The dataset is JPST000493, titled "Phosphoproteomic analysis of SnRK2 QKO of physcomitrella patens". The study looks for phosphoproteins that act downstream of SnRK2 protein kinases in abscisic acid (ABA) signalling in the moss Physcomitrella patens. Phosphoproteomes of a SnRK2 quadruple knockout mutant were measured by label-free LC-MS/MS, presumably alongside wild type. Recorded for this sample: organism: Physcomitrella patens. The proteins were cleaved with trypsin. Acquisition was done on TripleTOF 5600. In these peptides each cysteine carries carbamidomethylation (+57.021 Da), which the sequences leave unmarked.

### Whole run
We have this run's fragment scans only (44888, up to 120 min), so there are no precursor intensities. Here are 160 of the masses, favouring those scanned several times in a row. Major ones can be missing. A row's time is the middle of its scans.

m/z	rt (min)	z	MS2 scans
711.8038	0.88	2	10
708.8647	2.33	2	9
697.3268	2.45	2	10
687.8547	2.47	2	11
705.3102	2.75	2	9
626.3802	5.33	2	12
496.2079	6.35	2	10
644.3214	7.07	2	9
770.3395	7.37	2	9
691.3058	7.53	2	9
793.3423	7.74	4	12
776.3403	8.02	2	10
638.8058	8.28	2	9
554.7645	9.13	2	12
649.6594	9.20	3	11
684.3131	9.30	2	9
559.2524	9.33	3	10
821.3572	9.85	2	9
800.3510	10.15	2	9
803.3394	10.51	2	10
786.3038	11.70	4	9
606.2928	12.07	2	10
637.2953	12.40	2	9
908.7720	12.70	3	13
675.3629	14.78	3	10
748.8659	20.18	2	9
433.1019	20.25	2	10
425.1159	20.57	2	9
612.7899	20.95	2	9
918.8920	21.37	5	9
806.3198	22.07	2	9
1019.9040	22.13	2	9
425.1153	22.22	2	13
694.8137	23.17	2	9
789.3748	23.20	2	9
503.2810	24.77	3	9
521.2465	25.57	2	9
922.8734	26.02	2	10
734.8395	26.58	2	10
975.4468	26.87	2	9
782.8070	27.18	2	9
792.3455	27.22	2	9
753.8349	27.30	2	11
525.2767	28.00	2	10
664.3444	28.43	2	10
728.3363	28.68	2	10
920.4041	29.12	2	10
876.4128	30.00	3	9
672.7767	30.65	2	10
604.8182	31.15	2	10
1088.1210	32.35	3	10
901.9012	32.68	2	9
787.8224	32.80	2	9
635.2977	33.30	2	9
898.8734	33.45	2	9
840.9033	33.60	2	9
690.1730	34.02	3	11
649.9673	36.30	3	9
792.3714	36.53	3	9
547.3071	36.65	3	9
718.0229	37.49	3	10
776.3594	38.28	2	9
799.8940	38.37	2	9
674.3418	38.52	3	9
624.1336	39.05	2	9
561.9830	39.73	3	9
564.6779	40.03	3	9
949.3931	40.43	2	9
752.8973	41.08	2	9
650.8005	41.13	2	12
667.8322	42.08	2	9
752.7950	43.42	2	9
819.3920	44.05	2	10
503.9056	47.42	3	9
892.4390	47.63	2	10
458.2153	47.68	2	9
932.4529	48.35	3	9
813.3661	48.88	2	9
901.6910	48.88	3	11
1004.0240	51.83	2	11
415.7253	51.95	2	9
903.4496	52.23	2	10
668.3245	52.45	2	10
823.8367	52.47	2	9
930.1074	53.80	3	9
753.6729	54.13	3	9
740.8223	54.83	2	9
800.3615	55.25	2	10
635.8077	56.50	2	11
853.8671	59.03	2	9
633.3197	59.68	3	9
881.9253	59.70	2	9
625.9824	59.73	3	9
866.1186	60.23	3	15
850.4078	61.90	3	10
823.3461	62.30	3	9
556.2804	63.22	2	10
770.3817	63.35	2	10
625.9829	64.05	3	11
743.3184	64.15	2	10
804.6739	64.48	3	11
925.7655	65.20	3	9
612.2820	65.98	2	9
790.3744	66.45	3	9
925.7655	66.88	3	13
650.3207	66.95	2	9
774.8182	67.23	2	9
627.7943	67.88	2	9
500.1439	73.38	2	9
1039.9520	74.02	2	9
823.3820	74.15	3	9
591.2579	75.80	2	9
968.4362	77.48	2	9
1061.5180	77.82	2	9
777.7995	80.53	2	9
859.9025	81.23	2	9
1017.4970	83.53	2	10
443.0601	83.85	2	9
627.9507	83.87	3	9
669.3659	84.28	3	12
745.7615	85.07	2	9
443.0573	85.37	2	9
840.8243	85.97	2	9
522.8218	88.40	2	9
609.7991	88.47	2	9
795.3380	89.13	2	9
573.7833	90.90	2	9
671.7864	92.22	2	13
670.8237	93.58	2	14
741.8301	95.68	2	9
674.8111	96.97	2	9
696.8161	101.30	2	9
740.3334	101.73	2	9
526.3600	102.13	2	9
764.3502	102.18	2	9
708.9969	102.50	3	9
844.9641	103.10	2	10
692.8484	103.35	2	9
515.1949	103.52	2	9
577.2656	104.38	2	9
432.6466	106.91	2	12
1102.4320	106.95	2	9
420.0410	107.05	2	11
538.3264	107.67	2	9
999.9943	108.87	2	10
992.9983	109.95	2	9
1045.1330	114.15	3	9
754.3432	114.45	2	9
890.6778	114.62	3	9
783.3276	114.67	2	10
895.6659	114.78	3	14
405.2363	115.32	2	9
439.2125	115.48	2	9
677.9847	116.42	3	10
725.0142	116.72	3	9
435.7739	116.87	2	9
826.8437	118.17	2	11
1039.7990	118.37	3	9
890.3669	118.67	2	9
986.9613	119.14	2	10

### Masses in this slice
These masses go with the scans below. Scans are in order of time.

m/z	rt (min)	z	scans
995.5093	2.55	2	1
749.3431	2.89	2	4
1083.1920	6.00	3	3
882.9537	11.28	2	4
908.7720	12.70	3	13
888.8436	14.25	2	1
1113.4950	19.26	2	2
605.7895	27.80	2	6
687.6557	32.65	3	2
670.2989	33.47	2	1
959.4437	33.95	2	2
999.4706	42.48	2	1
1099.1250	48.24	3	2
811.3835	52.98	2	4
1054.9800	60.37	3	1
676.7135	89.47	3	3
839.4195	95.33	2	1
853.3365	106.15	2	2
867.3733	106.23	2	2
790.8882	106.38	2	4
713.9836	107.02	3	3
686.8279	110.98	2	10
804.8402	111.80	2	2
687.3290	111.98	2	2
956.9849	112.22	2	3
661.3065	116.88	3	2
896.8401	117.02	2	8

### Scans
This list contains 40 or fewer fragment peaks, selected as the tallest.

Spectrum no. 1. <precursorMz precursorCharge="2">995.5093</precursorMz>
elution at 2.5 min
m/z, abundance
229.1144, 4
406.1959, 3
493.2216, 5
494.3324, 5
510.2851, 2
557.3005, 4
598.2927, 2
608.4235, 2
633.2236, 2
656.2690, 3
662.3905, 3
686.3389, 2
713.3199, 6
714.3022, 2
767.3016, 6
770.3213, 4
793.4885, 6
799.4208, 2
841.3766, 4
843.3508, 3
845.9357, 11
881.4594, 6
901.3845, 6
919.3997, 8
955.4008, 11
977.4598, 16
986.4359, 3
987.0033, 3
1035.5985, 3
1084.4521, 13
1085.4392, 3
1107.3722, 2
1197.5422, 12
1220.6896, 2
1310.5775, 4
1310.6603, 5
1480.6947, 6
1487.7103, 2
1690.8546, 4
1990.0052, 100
Assignments:
406.1959: y4
493.2216: y5 +S
713.3199: y7 +GY
770.3213: y8 +G
841.3766: y9 +A
955.4008: y10 +N
1084.4521: y11 +E
1197.5422: y12 +I
1690.8546: y17
845.9357: y17^2
881.4594: y18^2 +A
229.1144: b2 +EV
510.2851: b5 +APL
793.4885: b8 +GLL
1035.5985: b10 +IE
1220.6896: b12 +NA
662.3905: b7-H2O
987.0033: precursor-NH3^2
1990.0052: precursor
494.3324: int PLGLL
Proposed sequence: EVAPLGLLIENAGGYSSDGK
Confidence: near certain, 99%

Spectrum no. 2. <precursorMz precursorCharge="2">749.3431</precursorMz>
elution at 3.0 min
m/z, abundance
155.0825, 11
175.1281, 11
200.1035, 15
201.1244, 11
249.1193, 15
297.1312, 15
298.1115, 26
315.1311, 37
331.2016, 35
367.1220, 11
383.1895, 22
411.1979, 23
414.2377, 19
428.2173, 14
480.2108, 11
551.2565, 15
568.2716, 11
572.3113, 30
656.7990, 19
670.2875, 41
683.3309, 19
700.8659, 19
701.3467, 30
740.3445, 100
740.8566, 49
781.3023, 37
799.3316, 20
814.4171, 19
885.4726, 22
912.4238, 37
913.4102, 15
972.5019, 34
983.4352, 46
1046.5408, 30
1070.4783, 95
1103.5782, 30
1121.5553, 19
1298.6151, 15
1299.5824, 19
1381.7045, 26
Assignments:
331.2016: y3 +PSK
670.2875: y6 +SAT[Phospho]
799.3316: y7 +E
912.4238: y8 +L
983.4352: y9 +A
1070.4783: y10 +S
1298.6151: y12 +DI
200.1035: b2 +QA
315.1311: b3 +D
428.2173: b4 +I
414.2377: y4-H3PO4
572.3113: y6-H3PO4
701.3467: y7-H3PO4
781.3023: y7-H2O
814.4171: y8-H3PO4
885.4726: y9-H3PO4
972.5019: y10-H3PO4
298.1115: b3-NH3
411.1979: b4-NH3
568.2716: b6-H2O
740.3445: precursor-H2O^2
201.1244: int IS
Proposed sequence: QADISALESAT[Phospho]PSK
Confidence: very likely, 95%

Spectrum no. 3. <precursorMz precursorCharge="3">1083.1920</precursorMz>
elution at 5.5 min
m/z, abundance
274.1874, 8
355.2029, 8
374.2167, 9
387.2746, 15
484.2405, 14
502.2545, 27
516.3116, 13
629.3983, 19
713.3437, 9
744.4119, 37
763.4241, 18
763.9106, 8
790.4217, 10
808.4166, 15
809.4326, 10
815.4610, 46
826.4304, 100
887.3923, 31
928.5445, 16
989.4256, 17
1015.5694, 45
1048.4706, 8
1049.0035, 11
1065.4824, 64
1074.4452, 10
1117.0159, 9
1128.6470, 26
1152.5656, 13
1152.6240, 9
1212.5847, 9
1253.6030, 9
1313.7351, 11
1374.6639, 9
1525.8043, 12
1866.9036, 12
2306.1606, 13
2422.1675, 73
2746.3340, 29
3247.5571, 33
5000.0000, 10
Assignments:
274.1874: y2 +VR
387.2746: y3 +L
516.3116: y4 +E
629.3983: y5 +L
744.4119: y6 +D
815.4610: y7 +A
928.5445: y8 +I
1015.5694: y9 +S
1128.6470: y10 +L
1313.7351: y12 +GQ
1525.8043: y14 +PD
763.4241: y14^2
1866.9036: y17 +SSS[Phospho]
2422.1675: y22
2746.3340: y25 +PNL
502.2545: b5
713.3437: b7 +PN
826.4304: b8 +L
355.2029: b4-H2O
484.2405: b5-H2O
808.4166: b8-H2O
3247.5571: precursor
Proposed sequence: VVSSEPNLPTQTQSSS[Phospho]PDGQLSIADLELVR
Confidence: toss-up, 60%
Could also be: VVSSEPNLPTQTQSS[Phospho]SPDGQLSIADLELVR - long shot, 15%; VVSSEPNLPTQTQS[Phospho]SSPDGQLSIADLELVR - long shot, 15%; VVSSEPNLPTQT[Phospho]QSSSPDGQLSIADLELVR - long shot, 5%

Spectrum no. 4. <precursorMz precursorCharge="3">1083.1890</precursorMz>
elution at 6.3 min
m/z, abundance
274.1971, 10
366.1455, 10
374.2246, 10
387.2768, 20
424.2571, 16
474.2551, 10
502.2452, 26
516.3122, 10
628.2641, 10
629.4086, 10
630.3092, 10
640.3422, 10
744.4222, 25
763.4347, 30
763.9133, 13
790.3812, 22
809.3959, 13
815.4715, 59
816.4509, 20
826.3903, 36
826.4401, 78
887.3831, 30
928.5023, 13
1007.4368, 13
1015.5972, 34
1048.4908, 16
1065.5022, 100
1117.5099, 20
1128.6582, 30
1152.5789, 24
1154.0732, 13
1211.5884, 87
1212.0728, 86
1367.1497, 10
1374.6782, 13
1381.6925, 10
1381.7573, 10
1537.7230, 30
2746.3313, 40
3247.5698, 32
Assignments:
387.2768: y3 +LVR
516.3122: y4 +E
629.4086: y5 +L
744.4222: y6 +D
815.4715: y7 +A
1015.5972: y9 +SI
1128.6582: y10 +L
1048.4908: y19^2
1211.5884: y22^2 +PTQ
2746.3313: y25 +PNL
502.2452: b5
826.4401: b8 +PNL
1152.5789: b11 +PTQ
1381.6925: b13 +TQ
809.3959: b8-NH3
1537.7230: b15-H2O
474.2551: a5
3247.5698: precursor
Proposed sequence: VVSSEPNLPTQTQSSS[Phospho]PDGQLSIADLELVR
Confidence: likely, 65%
Could also be: VVSSEPNLPTQTQSS[Phospho]SPDGQLSIADLELVR - long shot, 15%; VVSSEPNLPTQTQS[Phospho]SSPDGQLSIADLELVR - long shot, 5%

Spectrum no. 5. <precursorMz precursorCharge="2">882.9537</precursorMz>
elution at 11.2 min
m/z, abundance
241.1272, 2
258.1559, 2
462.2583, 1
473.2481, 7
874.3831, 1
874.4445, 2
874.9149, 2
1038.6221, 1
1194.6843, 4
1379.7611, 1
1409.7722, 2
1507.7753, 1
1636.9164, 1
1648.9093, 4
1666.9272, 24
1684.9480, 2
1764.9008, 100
Assignments:
473.2481: y4
1507.7753: y14
258.1559: b2 +TR
1038.6221: b10
1409.7722: y14-H3PO4
241.1272: b2-NH3
1194.6843: b12-H3PO4
874.4445: precursor-NH3^2
1764.9008: precursor
Proposed sequence: TRPVTSAVLLSS[Phospho]PNSR
Confidence: toss-up, 50%
Could also be: TRPVTSAVLLS[Phospho]SPNSR - long shot, 5%; something unlisted - toss-up, 45%

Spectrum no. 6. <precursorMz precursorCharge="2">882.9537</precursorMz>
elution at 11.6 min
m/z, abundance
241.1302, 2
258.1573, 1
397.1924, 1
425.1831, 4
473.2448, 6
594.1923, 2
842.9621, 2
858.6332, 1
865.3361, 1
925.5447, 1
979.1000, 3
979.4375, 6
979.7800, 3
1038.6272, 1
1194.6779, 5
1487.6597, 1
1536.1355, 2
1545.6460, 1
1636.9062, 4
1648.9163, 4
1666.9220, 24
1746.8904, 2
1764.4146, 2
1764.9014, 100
Assignments:
473.2448: y4
258.1573: b2 +TR
925.5447: b9
1038.6272: b10 +L
241.1302: b2-NH3
1194.6779: b12-H3PO4
1764.9014: precursor
Proposed sequence: TRPVTSAVLLSS[Phospho]PNSR
Confidence: likely, 75%
Could also be: TRPVTSAVLLS[Phospho]SPNSR - long shot, 10%

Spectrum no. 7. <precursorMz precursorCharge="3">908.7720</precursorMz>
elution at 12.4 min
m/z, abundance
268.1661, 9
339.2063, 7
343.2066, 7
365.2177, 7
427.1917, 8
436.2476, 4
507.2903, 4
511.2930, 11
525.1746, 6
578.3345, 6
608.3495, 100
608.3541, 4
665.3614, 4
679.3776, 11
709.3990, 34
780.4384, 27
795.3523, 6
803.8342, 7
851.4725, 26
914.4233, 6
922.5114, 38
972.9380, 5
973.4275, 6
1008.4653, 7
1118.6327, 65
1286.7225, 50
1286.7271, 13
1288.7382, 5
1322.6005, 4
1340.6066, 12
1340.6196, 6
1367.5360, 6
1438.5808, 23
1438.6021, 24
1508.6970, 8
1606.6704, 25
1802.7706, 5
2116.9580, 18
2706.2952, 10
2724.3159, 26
Assignments:
343.2066: y3 +PAR
511.2930: y5 +PA
608.3495: y6 +P
709.3990: y7 +T
780.4384: y8 +A
851.4725: y9 +A
922.5114: y10 +A
1118.6327: y12 +PV
1286.7225: y14 +PA
679.3776: y15^2 +A
525.1746: b6
1367.5360: b15
1438.5808: b16 +A
1606.6704: b18 +PA
1802.7706: b20 +PV
2116.9580: b24
427.1917: b6-H3PO4
795.3523: b10-H3PO4
1340.6066: b16-H3PO4
1508.6970: b18-H3PO4
268.1661: int APV
365.2177: int PAPV
507.2903: int PAPVAA
Proposed sequence: TGAGAS[Phospho]PPSSSGTTQAPAPVAAATPPAPAR
Confidence: likely, 75%
Could also be: T[Phospho]GAGASPPSSSGTTQAPAPVAAATPPAPAR - long shot, 10%; something unlisted - long shot, 15%

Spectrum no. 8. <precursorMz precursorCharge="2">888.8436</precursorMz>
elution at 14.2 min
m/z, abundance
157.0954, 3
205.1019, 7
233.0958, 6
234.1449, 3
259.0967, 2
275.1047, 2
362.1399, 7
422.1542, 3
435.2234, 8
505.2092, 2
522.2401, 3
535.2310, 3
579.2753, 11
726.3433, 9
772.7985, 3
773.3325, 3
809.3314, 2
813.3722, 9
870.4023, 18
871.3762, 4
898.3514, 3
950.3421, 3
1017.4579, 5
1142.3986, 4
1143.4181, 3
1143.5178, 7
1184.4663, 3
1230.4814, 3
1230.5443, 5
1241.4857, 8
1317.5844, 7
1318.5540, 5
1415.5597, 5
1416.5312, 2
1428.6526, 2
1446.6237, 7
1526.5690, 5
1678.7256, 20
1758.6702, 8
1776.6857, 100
Assignments:
234.1449: y2 +SK
435.2234: y5 +SGG
579.2753: y7 +GS
726.3433: y8 +F
813.3722: y9 +S
870.4023: y10 +G
1017.4579: y11 +F
1184.4663: y12 +S[Phospho]
1241.4857: y13 +G
1415.5597: y15 +SS
772.7985: y16^2 +E
233.0958: b2 +TM
362.1399: b3 +E
1143.5178: y13-H3PO4
1230.5443: y14-H3PO4
1317.5844: y15-H3PO4
1446.6237: y16-H3PO4
1526.5690: y16-H2O
205.1019: a2
1776.6857: precursor
Proposed sequence: TMESSGS[Phospho]FGSFGSSGGSK
Confidence: near certain, 99%

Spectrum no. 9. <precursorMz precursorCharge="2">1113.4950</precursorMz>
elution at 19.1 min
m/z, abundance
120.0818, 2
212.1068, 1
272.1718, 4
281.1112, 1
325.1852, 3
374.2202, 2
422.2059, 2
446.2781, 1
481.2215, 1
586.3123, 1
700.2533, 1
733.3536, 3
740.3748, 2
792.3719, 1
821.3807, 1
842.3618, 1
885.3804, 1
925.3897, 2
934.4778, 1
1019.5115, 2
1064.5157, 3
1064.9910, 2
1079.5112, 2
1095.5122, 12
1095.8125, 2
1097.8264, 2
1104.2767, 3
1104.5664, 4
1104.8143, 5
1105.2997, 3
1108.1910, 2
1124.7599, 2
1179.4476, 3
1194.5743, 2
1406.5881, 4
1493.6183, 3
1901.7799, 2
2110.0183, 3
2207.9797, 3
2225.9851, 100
Assignments:
272.1718: y2 +PR
700.2533: y6
1179.4476: y11
1406.5881: y14 +GGL
1493.6183: y15 +S
1901.7799: y19
212.1068: b2 +NP
325.1852: b3 +I
733.3536: b7
1194.5743: b12
885.3804: y17-H2O^2
422.2059: b5-NH3
1064.5157: precursor-H3PO4^2
120.0818: F immonium
Proposed sequence: NPIGGFFSGGLFGSTSSSSS[Phospho]PR
Confidence: toss-up, 60%
Could also be: NPIGGFFSGGLFGSTSS[Phospho]SSSPR - long shot, 10%; NPIGGFFSGGLFGSTSSSS[Phospho]SPR - long shot, 10%; NPIGGFFSGGLFGSTSSS[Phospho]SSPR - long shot, 10%; something unlisted - long shot, 10%

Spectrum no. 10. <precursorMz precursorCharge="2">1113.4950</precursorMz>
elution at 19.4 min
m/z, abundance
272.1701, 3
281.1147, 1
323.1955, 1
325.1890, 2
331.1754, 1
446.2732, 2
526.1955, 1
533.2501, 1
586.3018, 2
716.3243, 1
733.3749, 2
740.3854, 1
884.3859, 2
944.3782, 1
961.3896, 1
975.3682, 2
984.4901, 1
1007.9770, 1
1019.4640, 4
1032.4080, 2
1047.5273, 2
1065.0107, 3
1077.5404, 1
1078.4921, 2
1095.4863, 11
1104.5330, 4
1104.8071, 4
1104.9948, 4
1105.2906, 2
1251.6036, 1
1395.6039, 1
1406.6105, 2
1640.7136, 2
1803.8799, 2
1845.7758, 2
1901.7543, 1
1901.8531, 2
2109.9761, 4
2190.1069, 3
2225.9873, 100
Assignments:
272.1701: y2 +PR
526.1955: y4 +SS[Phospho]
975.3682: y9
1032.4080: y10 +G
1406.6105: y14
1640.7136: y16 +FS
1901.8531: y19 +GGF
325.1890: b3 +NPI
586.3018: b6 +GGF
733.3749: b7 +F
1047.5273: b11
1251.6036: b13 +FG
1104.9948: precursor-NH3^2
2225.9873: precursor
Proposed sequence: NPIGGFFSGGLFGSTSSSSS[Phospho]PR
Confidence: toss-up, 55%
Could also be: NPIGGFFSGGLFGSTSSSS[Phospho]SPR - long shot, 15%; NPIGGFFSGGLFGSTSSS[Phospho]SSPR - long shot, 5%; something unlisted - long shot, 25%

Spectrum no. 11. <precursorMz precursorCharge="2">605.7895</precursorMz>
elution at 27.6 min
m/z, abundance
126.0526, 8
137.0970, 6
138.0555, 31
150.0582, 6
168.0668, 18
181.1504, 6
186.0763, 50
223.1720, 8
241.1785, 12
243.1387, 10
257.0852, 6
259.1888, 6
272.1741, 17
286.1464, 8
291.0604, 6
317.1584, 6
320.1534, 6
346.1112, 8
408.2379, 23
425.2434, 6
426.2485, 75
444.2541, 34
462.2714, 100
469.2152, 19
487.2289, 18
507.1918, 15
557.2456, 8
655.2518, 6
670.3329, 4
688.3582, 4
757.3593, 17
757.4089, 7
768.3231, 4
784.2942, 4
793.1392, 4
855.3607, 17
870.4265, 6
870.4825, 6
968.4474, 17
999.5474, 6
Assignments:
272.1741: y2 +PR
655.2518: y5 +SES[Phospho]
768.3231: y6 +L
855.3607: y7 +S
968.4474: y8 +I
243.1387: b2 +IE
870.4825: y8-H3PO4
425.2434: b4-H2O
Proposed sequence: IEISLSES[Phospho]PR
Confidence: likely, 75%
Could also be: IEISLS[Phospho]ESPR - long shot, 10%; something unlisted - long shot, 15%

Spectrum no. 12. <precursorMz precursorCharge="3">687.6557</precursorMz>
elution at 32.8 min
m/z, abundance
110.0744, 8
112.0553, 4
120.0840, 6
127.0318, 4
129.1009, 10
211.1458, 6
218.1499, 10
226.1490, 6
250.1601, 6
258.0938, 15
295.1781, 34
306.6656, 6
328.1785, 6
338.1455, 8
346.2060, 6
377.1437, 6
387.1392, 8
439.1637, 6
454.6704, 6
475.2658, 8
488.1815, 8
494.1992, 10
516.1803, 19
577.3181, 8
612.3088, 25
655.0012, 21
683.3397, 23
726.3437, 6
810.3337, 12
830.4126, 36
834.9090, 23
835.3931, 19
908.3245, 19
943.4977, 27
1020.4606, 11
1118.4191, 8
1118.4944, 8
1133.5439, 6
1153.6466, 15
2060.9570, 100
Assignments:
218.1499: y2 +AK
346.2060: y3 +Q
612.3088: y5 +HE
683.3397: y6 +A
830.4126: y7 +F
943.4977: y8 +L
1153.6466: y10 +PL
577.3181: y10^2
834.9090: y14^2
908.3245: b7
454.6704: b7^2
129.1009: y1-H2O
295.1781: b3-H3PO4
810.3337: b7-H3PO4
1133.5439: b10-H3PO4
655.0012: precursor-H3PO4^3
2060.9570: precursor
211.1458: int PL
338.1455: int AHE
Proposed sequence: S[Phospho]PKPCEEPLLFAHEQAK
Confidence: near certain, 99%

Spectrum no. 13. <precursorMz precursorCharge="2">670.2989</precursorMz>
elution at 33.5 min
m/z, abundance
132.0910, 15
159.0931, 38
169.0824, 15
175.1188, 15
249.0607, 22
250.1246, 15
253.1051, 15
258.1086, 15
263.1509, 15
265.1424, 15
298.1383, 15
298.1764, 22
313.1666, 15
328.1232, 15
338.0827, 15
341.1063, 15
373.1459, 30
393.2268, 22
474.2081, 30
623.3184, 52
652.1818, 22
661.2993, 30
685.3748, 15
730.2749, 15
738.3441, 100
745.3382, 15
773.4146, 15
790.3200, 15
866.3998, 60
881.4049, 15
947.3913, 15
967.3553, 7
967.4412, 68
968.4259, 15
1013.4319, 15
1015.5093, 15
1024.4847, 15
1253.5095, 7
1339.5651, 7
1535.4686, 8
Assignments:
175.1188: y1 +R
393.2268: y3 +FA
623.3184: y5 +TE
738.3441: y6 +D
866.3998: y7 +Q
967.4412: y8 +T
373.1459: b3 +DAW
947.3913: b8
661.2993: precursor-H2O^2
159.0931: W immonium
Proposed sequence: DAWTQDTEFAR
Confidence: near certain, 99%

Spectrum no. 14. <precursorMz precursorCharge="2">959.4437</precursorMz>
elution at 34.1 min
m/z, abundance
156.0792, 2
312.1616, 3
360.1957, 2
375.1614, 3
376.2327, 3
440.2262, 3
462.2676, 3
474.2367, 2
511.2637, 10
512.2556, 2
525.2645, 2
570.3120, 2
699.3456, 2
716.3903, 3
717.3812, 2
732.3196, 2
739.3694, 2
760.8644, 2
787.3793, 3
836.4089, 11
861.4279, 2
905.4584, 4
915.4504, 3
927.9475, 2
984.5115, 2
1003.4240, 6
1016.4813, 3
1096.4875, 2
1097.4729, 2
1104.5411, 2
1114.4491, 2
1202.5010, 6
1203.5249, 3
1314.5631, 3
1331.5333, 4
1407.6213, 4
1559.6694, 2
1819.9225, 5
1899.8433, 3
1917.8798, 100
Assignments:
156.0792: y1 +H
312.1616: y3 +GV
440.2262: y4 +Q
511.2637: y5 +A
739.3694: y7 +DI
1003.4240: y9 +S[Phospho]P
1202.5010: y11 +AQ
360.1957: b3 +VLM[Oxidation]
474.2367: b4 +N
915.4504: b8
1407.6213: b12
905.4584: y9-H3PO4
1114.4491: y10-NH3
1104.5411: y11-H3PO4
699.3456: b6-NH3
1917.8798: precursor
525.2645: int PDIAQ
Proposed sequence: VLM[Oxidation]NLEAQS[Phospho]PDIAQGVH
Confidence: near certain, 99%

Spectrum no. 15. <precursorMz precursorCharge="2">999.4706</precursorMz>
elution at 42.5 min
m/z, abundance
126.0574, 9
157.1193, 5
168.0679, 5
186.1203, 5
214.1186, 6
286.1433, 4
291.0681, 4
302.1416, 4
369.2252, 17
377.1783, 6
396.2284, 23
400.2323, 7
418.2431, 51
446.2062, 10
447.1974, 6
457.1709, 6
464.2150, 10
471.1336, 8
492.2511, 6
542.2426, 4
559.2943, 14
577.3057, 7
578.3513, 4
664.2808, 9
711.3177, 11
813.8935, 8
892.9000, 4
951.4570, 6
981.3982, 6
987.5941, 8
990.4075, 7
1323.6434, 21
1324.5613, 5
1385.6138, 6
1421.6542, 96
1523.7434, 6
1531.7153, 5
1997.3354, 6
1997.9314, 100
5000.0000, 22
Assignments:
369.2252: y3 +PPR
664.2808: y6 +AGS[Phospho]
1421.6542: y14
711.3177: y14^2
892.9000: y17^2 +YSL
214.1186: b2 +NV
377.1783: b3 +Y
464.2150: b4 +S
577.3057: b5 +L
1323.6434: y14-H3PO4
446.2062: b4-H2O
559.2943: b5-H2O
1531.7153: b16-H3PO4
186.1203: a2
1997.9314: precursor
Proposed sequence: NVYSLPGSTQSSIAGS[Phospho]PPR
Confidence: very likely, 90%

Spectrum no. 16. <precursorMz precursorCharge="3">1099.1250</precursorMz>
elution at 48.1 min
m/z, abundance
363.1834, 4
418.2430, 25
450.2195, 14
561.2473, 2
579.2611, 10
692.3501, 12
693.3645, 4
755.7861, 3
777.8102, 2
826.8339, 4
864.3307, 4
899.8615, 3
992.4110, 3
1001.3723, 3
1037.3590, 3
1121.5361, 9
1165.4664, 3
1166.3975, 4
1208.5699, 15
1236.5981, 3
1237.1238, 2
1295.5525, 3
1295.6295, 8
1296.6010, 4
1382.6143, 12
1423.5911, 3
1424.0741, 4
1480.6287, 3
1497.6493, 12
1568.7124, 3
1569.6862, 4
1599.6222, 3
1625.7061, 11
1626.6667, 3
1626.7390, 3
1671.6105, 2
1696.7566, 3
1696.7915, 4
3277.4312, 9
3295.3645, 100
Assignments:
363.1834: y3 +TDK
450.2195: y4 +S
579.2611: y5 +E
692.3501: y6 +L
1121.5361: y10
1208.5699: y11 +S
1382.6143: y13 +SS
1497.6493: y14 +D
1568.7124: y15 +A
1625.7061: y16 +G
1696.7566: y17 +A
1037.3590: b8
1599.6222: b14
864.3307: b16^2 +AG
899.8615: b17^2 +A
1423.5911: b27^2
561.2473: y5-H2O
1480.6287: y14-NH3
755.7861: b13-H2O^2
826.8339: b15-H2O^2
3295.3645: precursor
Proposed sequence: SM[Oxidation]QSTKY[Phospho]DGAFDTAAGADSSSSNDILESTDK
Confidence: toss-up, 40%
Could also be: SM[Oxidation]QST[Phospho]KYDGAFDTAAGADSSSSNDILESTDK - long shot, 20%; S[Phospho]M[Oxidation]QSTKYDGAFDTAAGADSSSSNDILESTDK - long shot, 15%; SM[Oxidation]QS[Phospho]TKYDGAFDTAAGADSSSSNDILESTDK - long shot, 15%; something unlisted - long shot, 10%

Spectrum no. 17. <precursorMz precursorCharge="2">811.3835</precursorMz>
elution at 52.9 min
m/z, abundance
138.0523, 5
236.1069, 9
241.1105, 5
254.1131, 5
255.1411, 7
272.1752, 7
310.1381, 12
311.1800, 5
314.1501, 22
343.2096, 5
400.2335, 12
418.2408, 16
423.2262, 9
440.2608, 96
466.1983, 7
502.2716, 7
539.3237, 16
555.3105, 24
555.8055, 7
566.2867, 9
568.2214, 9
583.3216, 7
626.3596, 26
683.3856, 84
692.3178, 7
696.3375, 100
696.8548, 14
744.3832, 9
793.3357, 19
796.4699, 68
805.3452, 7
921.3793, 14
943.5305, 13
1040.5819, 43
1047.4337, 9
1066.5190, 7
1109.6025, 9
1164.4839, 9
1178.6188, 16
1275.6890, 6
Assignments:
272.1752: y2 +PR
343.2096: y3 +A
440.2608: y4 +P
539.3237: y5 +V
626.3596: y6 +S
683.3856: y7 +G
796.4699: y8 +L
943.5305: y9 +F
1040.5819: y10 +P
696.3375: y13^2 +PSS[Phospho]
255.1411: y2-NH3
1109.6025: y11-H3PO4
555.3105: y11-H3PO4^2
310.1381: b3-H2O
921.3793: b8-H2O
1164.4839: b11-H2O
Proposed sequence: ETPSS[Phospho]PFLGSVPAPR
Confidence: near certain, 98%

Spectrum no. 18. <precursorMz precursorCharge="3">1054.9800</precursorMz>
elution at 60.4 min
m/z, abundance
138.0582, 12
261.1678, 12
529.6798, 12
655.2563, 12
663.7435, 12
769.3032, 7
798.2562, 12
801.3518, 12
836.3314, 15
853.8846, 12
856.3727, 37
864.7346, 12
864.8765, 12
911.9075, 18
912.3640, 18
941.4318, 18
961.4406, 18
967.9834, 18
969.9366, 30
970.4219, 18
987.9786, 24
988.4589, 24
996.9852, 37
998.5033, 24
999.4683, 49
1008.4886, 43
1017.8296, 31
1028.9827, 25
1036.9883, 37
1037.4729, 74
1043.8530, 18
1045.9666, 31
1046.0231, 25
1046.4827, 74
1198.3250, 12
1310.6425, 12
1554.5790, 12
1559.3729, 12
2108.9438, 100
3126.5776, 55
Assignments: nothing assigned
Proposed sequence: no confident match

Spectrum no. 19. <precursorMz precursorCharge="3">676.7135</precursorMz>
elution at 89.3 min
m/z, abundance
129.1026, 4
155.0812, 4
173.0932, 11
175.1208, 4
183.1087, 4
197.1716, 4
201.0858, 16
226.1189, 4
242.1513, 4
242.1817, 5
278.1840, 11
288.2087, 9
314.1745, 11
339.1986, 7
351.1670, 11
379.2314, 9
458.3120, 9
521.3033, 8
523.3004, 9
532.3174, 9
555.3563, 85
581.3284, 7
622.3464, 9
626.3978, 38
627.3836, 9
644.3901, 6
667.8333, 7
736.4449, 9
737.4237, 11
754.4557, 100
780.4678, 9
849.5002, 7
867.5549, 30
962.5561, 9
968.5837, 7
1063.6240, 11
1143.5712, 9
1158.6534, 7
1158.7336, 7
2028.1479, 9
Assignments:
175.1208: y1 +R
288.2087: y2 +I
458.3120: y4 +AV
555.3563: y5 +P
278.1840: y5^2
626.3978: y6 +A
754.4557: y7 +Q
867.5549: y8 +I
968.5837: y9 +T
201.0858: b2 +AE
314.1745: b3 +L
780.4678: b7
737.4237: y7-NH3
521.3033: b5-H2O
962.5561: b9-H3PO4
1063.6240: b10-H3PO4
1143.5712: b10-H2O
532.3174: b10-H3PO4^2
173.0932: a2
226.1189: int PQ
242.1513: int QL
Proposed sequence: AELKPQLS[Phospho]LTIQAPAVIR
Confidence: near certain, 99%

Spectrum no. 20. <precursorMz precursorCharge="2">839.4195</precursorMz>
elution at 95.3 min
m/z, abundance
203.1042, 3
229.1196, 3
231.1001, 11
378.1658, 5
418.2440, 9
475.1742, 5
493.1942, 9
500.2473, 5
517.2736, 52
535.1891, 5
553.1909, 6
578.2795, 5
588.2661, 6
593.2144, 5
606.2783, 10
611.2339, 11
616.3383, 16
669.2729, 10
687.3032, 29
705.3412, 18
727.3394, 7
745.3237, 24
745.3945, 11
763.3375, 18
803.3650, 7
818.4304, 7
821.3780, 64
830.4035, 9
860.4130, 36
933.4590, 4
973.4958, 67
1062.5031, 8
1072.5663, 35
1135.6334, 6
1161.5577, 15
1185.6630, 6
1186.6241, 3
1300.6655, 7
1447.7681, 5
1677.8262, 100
Assignments:
517.2736: y5
616.3383: y6 +V
745.3945: y7 +E
860.4130: y8 +D
973.4958: y9 +L
1072.5663: y10 +V
1185.6630: y11 +L
1300.6655: y12 +D
231.1001: b2 +TE
378.1658: b3 +F
493.1942: b4 +D
606.2783: b5 +L
705.3412: b6 +V
818.4304: b7 +L
933.4590: b8 +D
1062.5031: b9 +E
1161.5577: b10 +V
500.2473: y5-NH3
588.2661: b5-H2O
203.1042: a2
578.2795: a5
1677.8262: precursor
229.1196: int DL
Proposed sequence: TEFDLVLDEVPSSAR
Confidence: near certain, 99%

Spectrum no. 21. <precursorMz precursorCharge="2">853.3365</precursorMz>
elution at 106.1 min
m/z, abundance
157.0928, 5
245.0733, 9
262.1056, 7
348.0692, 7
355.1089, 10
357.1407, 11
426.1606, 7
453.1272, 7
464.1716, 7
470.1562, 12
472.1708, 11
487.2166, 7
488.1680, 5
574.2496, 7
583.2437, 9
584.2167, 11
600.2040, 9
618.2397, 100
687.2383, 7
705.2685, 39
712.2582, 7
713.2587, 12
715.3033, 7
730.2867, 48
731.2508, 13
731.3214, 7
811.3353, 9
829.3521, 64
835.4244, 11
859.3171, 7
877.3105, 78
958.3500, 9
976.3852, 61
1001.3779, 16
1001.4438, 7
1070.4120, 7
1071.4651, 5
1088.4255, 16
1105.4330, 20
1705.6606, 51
Assignments:
262.1056: y2 +DQ
464.1716: y4 +SD
618.2397: y6 +PG
705.2685: y7 +S
877.3105: y9 +GD
976.3852: y10 +V
1105.4330: y11 +E
488.1680: b4
730.2867: b6 +LE
829.3521: b7 +V
1088.4255: b10 +GDS
245.0733: y2-NH3
859.3171: y9-H2O
470.1562: b4-H2O
583.2437: b5-H2O
584.2167: b5-NH3
713.2587: b6-NH3
811.3353: b7-H2O
1070.4120: b10-H2O
1705.6606: precursor
357.1407: int GDSP
472.1708: int PGSDD
Proposed sequence: ENEDLEVGDSPGSDDQ
Confidence: near certain, 99%

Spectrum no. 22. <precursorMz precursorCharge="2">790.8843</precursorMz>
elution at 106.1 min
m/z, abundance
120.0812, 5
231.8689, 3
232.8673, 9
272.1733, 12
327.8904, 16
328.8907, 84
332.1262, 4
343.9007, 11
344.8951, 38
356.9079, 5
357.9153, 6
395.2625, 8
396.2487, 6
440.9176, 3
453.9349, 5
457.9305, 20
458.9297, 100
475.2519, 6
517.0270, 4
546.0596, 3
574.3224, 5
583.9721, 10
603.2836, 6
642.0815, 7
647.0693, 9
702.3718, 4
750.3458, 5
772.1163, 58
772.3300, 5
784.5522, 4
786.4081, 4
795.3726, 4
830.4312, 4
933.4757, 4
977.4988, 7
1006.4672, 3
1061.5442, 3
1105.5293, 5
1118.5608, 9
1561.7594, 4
Assignments:
272.1733: y2 +PR
786.4081: y8
933.4757: y9 +F
1061.5442: y10 +Q
1118.5608: y11 +G
795.3726: b7
332.1262: b3-H2O
120.0812: F immonium
Proposed sequence: DSFIGQFITAGGDPR
Confidence: very likely, 90%

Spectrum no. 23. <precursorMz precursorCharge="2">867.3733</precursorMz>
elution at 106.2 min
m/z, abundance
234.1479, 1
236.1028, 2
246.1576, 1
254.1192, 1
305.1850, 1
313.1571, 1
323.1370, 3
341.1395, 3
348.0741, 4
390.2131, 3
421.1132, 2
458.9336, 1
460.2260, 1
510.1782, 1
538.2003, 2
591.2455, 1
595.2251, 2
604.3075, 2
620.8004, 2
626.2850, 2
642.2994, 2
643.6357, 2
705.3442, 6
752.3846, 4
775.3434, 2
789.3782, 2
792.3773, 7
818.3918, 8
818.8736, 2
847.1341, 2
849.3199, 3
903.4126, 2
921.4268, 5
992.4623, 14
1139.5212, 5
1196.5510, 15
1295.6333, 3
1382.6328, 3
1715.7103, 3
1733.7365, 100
Assignments:
234.1479: y2 +SK
305.1850: y3 +A
604.3075: y7
705.3442: y8 +T
792.3773: y9 +S
921.4268: y10 +E
992.4623: y11 +A
1139.5212: y12 +F
1196.5510: y13 +G
1295.6333: y14 +V
1382.6328: y15 +S
538.2003: b5
775.3434: y9-NH3
903.4126: y10-H2O
341.1395: b4-H3PO4
421.1132: b4-H2O
818.3918: precursor-H3PO4^2
1733.7365: precursor
Proposed sequence: S[Phospho]PSSVGFAESTGGGQASK
Confidence: very likely, 90%
Could also be: SPS[Phospho]SVGFAESTGGGQASK - long shot, 10%

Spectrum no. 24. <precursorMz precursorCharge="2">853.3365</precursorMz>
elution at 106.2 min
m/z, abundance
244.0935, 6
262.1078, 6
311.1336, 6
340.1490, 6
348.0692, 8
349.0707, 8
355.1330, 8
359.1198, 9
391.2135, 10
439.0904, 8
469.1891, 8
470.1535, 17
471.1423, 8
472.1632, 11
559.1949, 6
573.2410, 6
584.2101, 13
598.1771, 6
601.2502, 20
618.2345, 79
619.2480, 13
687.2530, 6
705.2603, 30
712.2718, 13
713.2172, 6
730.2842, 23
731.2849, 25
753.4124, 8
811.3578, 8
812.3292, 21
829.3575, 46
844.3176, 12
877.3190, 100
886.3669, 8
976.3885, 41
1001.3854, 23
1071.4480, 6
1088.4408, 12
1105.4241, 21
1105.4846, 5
Same precursor as scan 21 and at about the same time. Recurring here: scan 21's b7, b10, y2, y6, y7, y9, y10 and y11.
Assignments:
262.1078: y2 +DQ
618.2345: y6
705.2603: y7 +S
877.3190: y9 +GD
976.3885: y10 +V
1105.4241: y11 +E
244.0935: b2 +EN
601.2502: b5 +EDL
730.2842: b6 +E
829.3575: b7 +V
886.3669: b8 +G
1088.4408: b10 +DS
359.1198: y3-H2O
687.2530: y7-H2O
470.1535: b4-H2O
471.1423: b4-NH3
584.2101: b5-NH3
712.2718: b6-H2O
811.3578: b7-H2O
812.3292: b7-NH3
844.3176: precursor-H2O^2
Proposed sequence: ENEDLEVGDSPGSDDQ
Confidence: near certain, 99%

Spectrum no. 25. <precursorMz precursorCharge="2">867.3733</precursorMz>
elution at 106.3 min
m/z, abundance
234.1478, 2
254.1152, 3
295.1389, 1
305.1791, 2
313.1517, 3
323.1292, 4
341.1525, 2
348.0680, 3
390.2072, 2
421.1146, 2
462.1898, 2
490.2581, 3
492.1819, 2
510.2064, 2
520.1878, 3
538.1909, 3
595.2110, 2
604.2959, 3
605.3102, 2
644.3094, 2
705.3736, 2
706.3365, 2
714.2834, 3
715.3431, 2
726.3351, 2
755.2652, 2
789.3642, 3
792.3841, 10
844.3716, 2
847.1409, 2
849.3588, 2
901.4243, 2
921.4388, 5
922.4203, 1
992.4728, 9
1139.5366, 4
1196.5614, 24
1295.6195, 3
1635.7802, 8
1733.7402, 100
The same precursor as scan 23 and at about the same time. The peaks in common include that scan's y3, y7, y9, y10, y11, y12, y13 and y14.
Assignments:
234.1478: y2 +SK
305.1791: y3 +A
490.2581: y5 +GQ
604.2959: y7 +GG
792.3841: y9 +ST
921.4388: y10 +E
992.4728: y11 +A
1139.5366: y12 +F
1196.5614: y13 +G
1295.6195: y14 +V
538.1909: b5
595.2110: b6 +G
726.3351: y16-H2O^2
254.1152: b3-H3PO4
421.1146: b4-H2O
520.1878: b5-H2O
644.3094: b7-H3PO4
715.3431: b8-H3PO4
844.3716: b9-H3PO4
1733.7402: precursor
Proposed sequence: S[Phospho]PSSVGFAESTGGGQASK
Confidence: likely, 65%
Could also be: SPS[Phospho]SVGFAESTGGGQASK - long shot, 25%; SPSS[Phospho]VGFAESTGGGQASK - long shot, 5%

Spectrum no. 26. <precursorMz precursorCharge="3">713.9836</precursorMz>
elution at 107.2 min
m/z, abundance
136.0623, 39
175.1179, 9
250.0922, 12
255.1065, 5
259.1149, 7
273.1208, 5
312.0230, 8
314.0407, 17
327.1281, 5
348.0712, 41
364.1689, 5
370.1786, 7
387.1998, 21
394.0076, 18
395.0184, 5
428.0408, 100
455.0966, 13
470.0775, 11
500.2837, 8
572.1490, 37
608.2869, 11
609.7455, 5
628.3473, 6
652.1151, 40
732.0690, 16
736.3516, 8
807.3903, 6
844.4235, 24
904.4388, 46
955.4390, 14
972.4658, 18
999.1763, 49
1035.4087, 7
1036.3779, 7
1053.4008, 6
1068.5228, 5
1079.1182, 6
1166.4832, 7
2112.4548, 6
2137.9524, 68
Assignments:
175.1179: y1 +R
387.1998: y3 +PD
500.2837: y4 +I
628.3473: y5 +Q
844.4235: y7 +ES
972.4658: y8 +Q
273.1208: y2-NH3
370.1786: y3-NH3
955.4390: y8-NH3
1068.5228: y9-NH3
1036.3779: b9-H2O
Proposed sequence: VDDQRS[Phospho]N[Deamidated]SAIQESQIPDR as its M+1 isotope
Confidence: long shot, 35%
Could also be: VDDQRS[Phospho]NSAIQESQIPDR as its M+2 isotope - long shot, 15%; VDDQRSNS[Phospho]AIQESQIPDR as its M+2 isotope - long shot, 15%; VDDQRS[Phospho]NSAIQ[Deamidated]ESQIPDR as its M+1 isotope - long shot, 10%; something unlisted - long shot, 25%

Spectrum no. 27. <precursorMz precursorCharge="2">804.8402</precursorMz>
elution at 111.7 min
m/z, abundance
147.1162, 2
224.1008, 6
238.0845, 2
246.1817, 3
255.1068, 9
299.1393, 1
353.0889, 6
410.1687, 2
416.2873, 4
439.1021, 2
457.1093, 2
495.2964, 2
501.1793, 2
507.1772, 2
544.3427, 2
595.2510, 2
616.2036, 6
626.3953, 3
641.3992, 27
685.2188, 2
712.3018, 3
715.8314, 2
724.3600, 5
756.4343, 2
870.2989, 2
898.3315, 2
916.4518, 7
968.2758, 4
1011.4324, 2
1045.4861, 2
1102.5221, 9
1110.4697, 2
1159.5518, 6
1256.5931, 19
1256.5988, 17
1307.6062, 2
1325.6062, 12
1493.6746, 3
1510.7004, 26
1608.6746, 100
Assignments:
246.1817: y2 +VK
416.2873: y4 +GL
544.3427: y5 +Q
641.3992: y6 +P
756.4343: y7 +D
916.4518: y8 +C
1045.4861: y9 +E
1102.5221: y10 +G
1159.5518: y11 +G
1256.5931: y12 +P
712.3018: y13^2 +S[Phospho]
353.0889: b3 +NAS[Phospho]
968.2758: b9
1325.6062: y13-H3PO4
255.1068: b3-H3PO4
595.2510: b7-H3PO4
870.2989: b9-H3PO4
1608.6746: precursor
495.2964: int PQGLV
501.1793: int CDPQ
616.2036: int PGGECD
Proposed sequence: NAS[Phospho]PGGECDPQGLVK
Confidence: near certain, 99%

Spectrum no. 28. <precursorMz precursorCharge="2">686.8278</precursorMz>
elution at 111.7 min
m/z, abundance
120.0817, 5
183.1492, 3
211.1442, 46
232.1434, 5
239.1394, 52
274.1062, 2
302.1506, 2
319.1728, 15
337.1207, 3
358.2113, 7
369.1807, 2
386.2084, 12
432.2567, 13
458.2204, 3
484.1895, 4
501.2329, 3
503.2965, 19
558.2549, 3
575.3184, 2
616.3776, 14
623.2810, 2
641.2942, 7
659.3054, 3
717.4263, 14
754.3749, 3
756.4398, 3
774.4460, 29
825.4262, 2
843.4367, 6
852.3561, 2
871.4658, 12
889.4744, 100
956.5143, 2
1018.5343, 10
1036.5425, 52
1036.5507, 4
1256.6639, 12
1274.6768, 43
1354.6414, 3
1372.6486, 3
Assignments:
232.1434: y2 +GR
319.1728: y3 +S
432.2567: y4 +I
503.2965: y5 +A
302.1506: y3-NH3
852.3561: b7-H2O
843.4367: b8-H3PO4
956.5143: b9-H3PO4
120.0817: F immonium
Proposed sequence: TNLFS[Phospho]VQAISGR
Confidence: long shot, 30%
Could also be: T[Phospho]NLFSVQAISGR - long shot, 10%; something unlisted - toss-up, 60%

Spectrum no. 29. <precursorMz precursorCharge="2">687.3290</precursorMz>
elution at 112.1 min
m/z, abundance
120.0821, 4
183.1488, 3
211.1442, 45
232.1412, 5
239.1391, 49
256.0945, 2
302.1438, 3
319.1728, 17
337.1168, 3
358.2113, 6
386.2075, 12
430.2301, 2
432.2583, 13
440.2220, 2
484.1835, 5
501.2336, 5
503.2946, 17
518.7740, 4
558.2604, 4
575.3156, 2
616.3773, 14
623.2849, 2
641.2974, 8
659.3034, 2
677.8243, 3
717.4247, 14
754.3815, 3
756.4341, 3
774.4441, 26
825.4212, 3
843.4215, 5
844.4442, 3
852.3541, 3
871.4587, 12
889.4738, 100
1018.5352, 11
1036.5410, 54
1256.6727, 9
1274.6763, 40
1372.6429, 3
Assignments:
232.1412: y2 +GR
319.1728: y3 +S
432.2583: y4 +I
503.2946: y5 +A
302.1438: y3-NH3
120.0821: F immonium
Proposed sequence: TN[Deamidated]LFS[Phospho]VQAISGR
Confidence: long shot, 35%
Could also be: something unlisted - likely, 65%

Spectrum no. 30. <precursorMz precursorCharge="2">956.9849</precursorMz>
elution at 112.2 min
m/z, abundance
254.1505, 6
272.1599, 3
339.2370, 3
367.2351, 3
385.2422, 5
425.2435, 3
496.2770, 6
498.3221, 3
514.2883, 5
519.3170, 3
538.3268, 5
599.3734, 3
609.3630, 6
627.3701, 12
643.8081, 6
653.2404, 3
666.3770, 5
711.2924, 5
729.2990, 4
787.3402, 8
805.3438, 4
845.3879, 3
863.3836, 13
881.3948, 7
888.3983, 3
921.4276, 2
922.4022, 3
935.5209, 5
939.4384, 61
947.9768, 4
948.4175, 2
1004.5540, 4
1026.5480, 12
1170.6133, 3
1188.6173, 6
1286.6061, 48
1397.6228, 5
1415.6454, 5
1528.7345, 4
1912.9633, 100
Assignments:
519.3170: y5
666.3770: y6 +F
935.5209: y9 +PTA
1286.6061: y12 +PSS[Phospho]
643.8081: y12^2
1415.6454: y13 +E
1528.7345: y14 +L
272.1599: b3 +LAS
385.2422: b4 +I
498.3221: b5 +L
627.3701: b6 +E
1004.5540: y10-H3PO4
1188.6173: y12-H3PO4
1397.6228: y13-H2O
254.1505: b3-H2O
367.2351: b4-H2O
609.3630: b6-H2O
599.3734: a6
947.9768: precursor-H2O^2
1912.9633: precursor
Proposed sequence: LASILEPSS[Phospho]PTAFSALTK
Confidence: likely, 80%
Could also be: LASILEPS[Phospho]SPTAFSALTK - long shot, 10%

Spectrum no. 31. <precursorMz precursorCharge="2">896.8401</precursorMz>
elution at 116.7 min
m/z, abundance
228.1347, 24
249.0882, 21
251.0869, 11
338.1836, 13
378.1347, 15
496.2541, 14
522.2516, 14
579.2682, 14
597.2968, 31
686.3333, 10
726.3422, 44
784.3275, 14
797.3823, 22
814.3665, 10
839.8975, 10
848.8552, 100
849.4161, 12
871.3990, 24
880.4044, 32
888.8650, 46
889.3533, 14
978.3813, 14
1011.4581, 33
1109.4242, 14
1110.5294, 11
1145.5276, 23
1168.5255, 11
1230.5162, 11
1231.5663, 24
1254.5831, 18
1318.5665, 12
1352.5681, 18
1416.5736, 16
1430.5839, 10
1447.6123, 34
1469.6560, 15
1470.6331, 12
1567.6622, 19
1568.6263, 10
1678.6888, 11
Assignments:
522.2516: y6
579.2682: y7 +G
726.3422: y8 +F
249.0882: b2 +TM[Oxidation]
378.1347: b3 +E
1230.5162: y14-H3PO4
Proposed sequence: TM[Oxidation]ESSGS[Phospho]FGSFGSSGGSK
Confidence: toss-up, 50%
Could also be: TM[Oxidation]ESS[Phospho]GSFGSFGSSGGSK - long shot, 15%; TM[Oxidation]ESSGSFGS[Phospho]FGSSGGSK - long shot, 10%; TM[Oxidation]ES[Phospho]SGSFGSFGSSGGSK - long shot, 10%

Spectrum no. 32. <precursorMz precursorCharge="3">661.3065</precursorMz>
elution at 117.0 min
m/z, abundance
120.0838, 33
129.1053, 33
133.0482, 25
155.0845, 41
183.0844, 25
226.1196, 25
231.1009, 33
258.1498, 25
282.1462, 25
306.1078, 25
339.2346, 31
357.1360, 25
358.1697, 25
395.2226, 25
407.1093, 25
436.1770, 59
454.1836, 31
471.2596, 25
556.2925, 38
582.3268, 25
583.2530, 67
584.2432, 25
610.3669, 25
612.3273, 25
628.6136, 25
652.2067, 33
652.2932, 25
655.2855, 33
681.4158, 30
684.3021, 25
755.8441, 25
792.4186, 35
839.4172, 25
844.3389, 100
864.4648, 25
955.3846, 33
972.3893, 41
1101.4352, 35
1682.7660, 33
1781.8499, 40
Assignments:
583.2530: y4
684.3021: y5 +T
844.3389: y6 +C
972.3893: y7 +Q
1101.4352: y8 +E
755.8441: y12^2
1682.7660: y14 +GD
1781.8499: y15 +V
258.1498: y2-H2O
282.1462: b3-H2O
792.4186: b8-H2O
Proposed sequence: EAVGDKPLAEQCTFCEK
Confidence: near certain, 99%

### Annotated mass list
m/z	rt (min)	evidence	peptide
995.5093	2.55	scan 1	EVAPLGLLIENAGGYSSDGK
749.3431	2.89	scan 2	QADISALESAT[Phospho]PSK
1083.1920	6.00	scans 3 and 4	VVSSEPNLPTQTQSSS[Phospho]PDGQLSIADLELVR (site uncertain)
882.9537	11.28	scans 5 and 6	TRPVTSAVLLSS[Phospho]PNSR (site uncertain)
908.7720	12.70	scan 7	TGAGAS[Phospho]PPSSSGTTQAPAPVAAATPPAPAR (site uncertain)
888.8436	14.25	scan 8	TMESSGS[Phospho]FGSFGSSGGSK
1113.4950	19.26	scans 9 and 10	NPIGGFFSGGLFGSTSSSSS[Phospho]PR (site uncertain)
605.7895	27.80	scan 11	IEISLSES[Phospho]PR (site uncertain)
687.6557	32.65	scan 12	S[Phospho]PKPCEEPLLFAHEQAK
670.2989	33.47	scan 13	DAWTQDTEFAR
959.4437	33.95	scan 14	VLM[Oxidation]NLEAQS[Phospho]PDIAQGVH
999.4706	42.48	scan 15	NVYSLPGSTQSSIAGS[Phospho]PPR
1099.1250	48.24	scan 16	SM[Oxidation]QSTKY[Phospho]DGAFDTAAGADSSSSNDILESTDK (site uncertain)
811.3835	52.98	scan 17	ETPSS[Phospho]PFLGSVPAPR
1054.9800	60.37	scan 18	no label
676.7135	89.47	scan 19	AELKPQLS[Phospho]LTIQAPAVIR
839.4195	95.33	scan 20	TEFDLVLDEVPSSAR
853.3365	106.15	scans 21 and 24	ENEDLEVGDSPGSDDQ
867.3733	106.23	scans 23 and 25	S[Phospho]PSSVGFAESTGGGQASK (site uncertain)
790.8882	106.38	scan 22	DSFIGQFITAGGDPR
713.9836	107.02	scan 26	VDDQRS[Phospho]N[Deamidated]SAIQESQIPDR as its M+1 isotope (only a guess)
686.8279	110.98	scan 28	TNLFS[Phospho]VQAISGR (only a guess)
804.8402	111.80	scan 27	NAS[Phospho]PGGECDPQGLVK
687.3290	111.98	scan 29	TN[Deamidated]LFS[Phospho]VQAISGR (only a guess)
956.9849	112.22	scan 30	LASILEPSS[Phospho]PTAFSALTK (site uncertain)
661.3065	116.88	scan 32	EAVGDKPLAEQCTFCEK
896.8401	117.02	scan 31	TM[Oxidation]ESSGS[Phospho]FGSFGSSGGSK (site uncertain)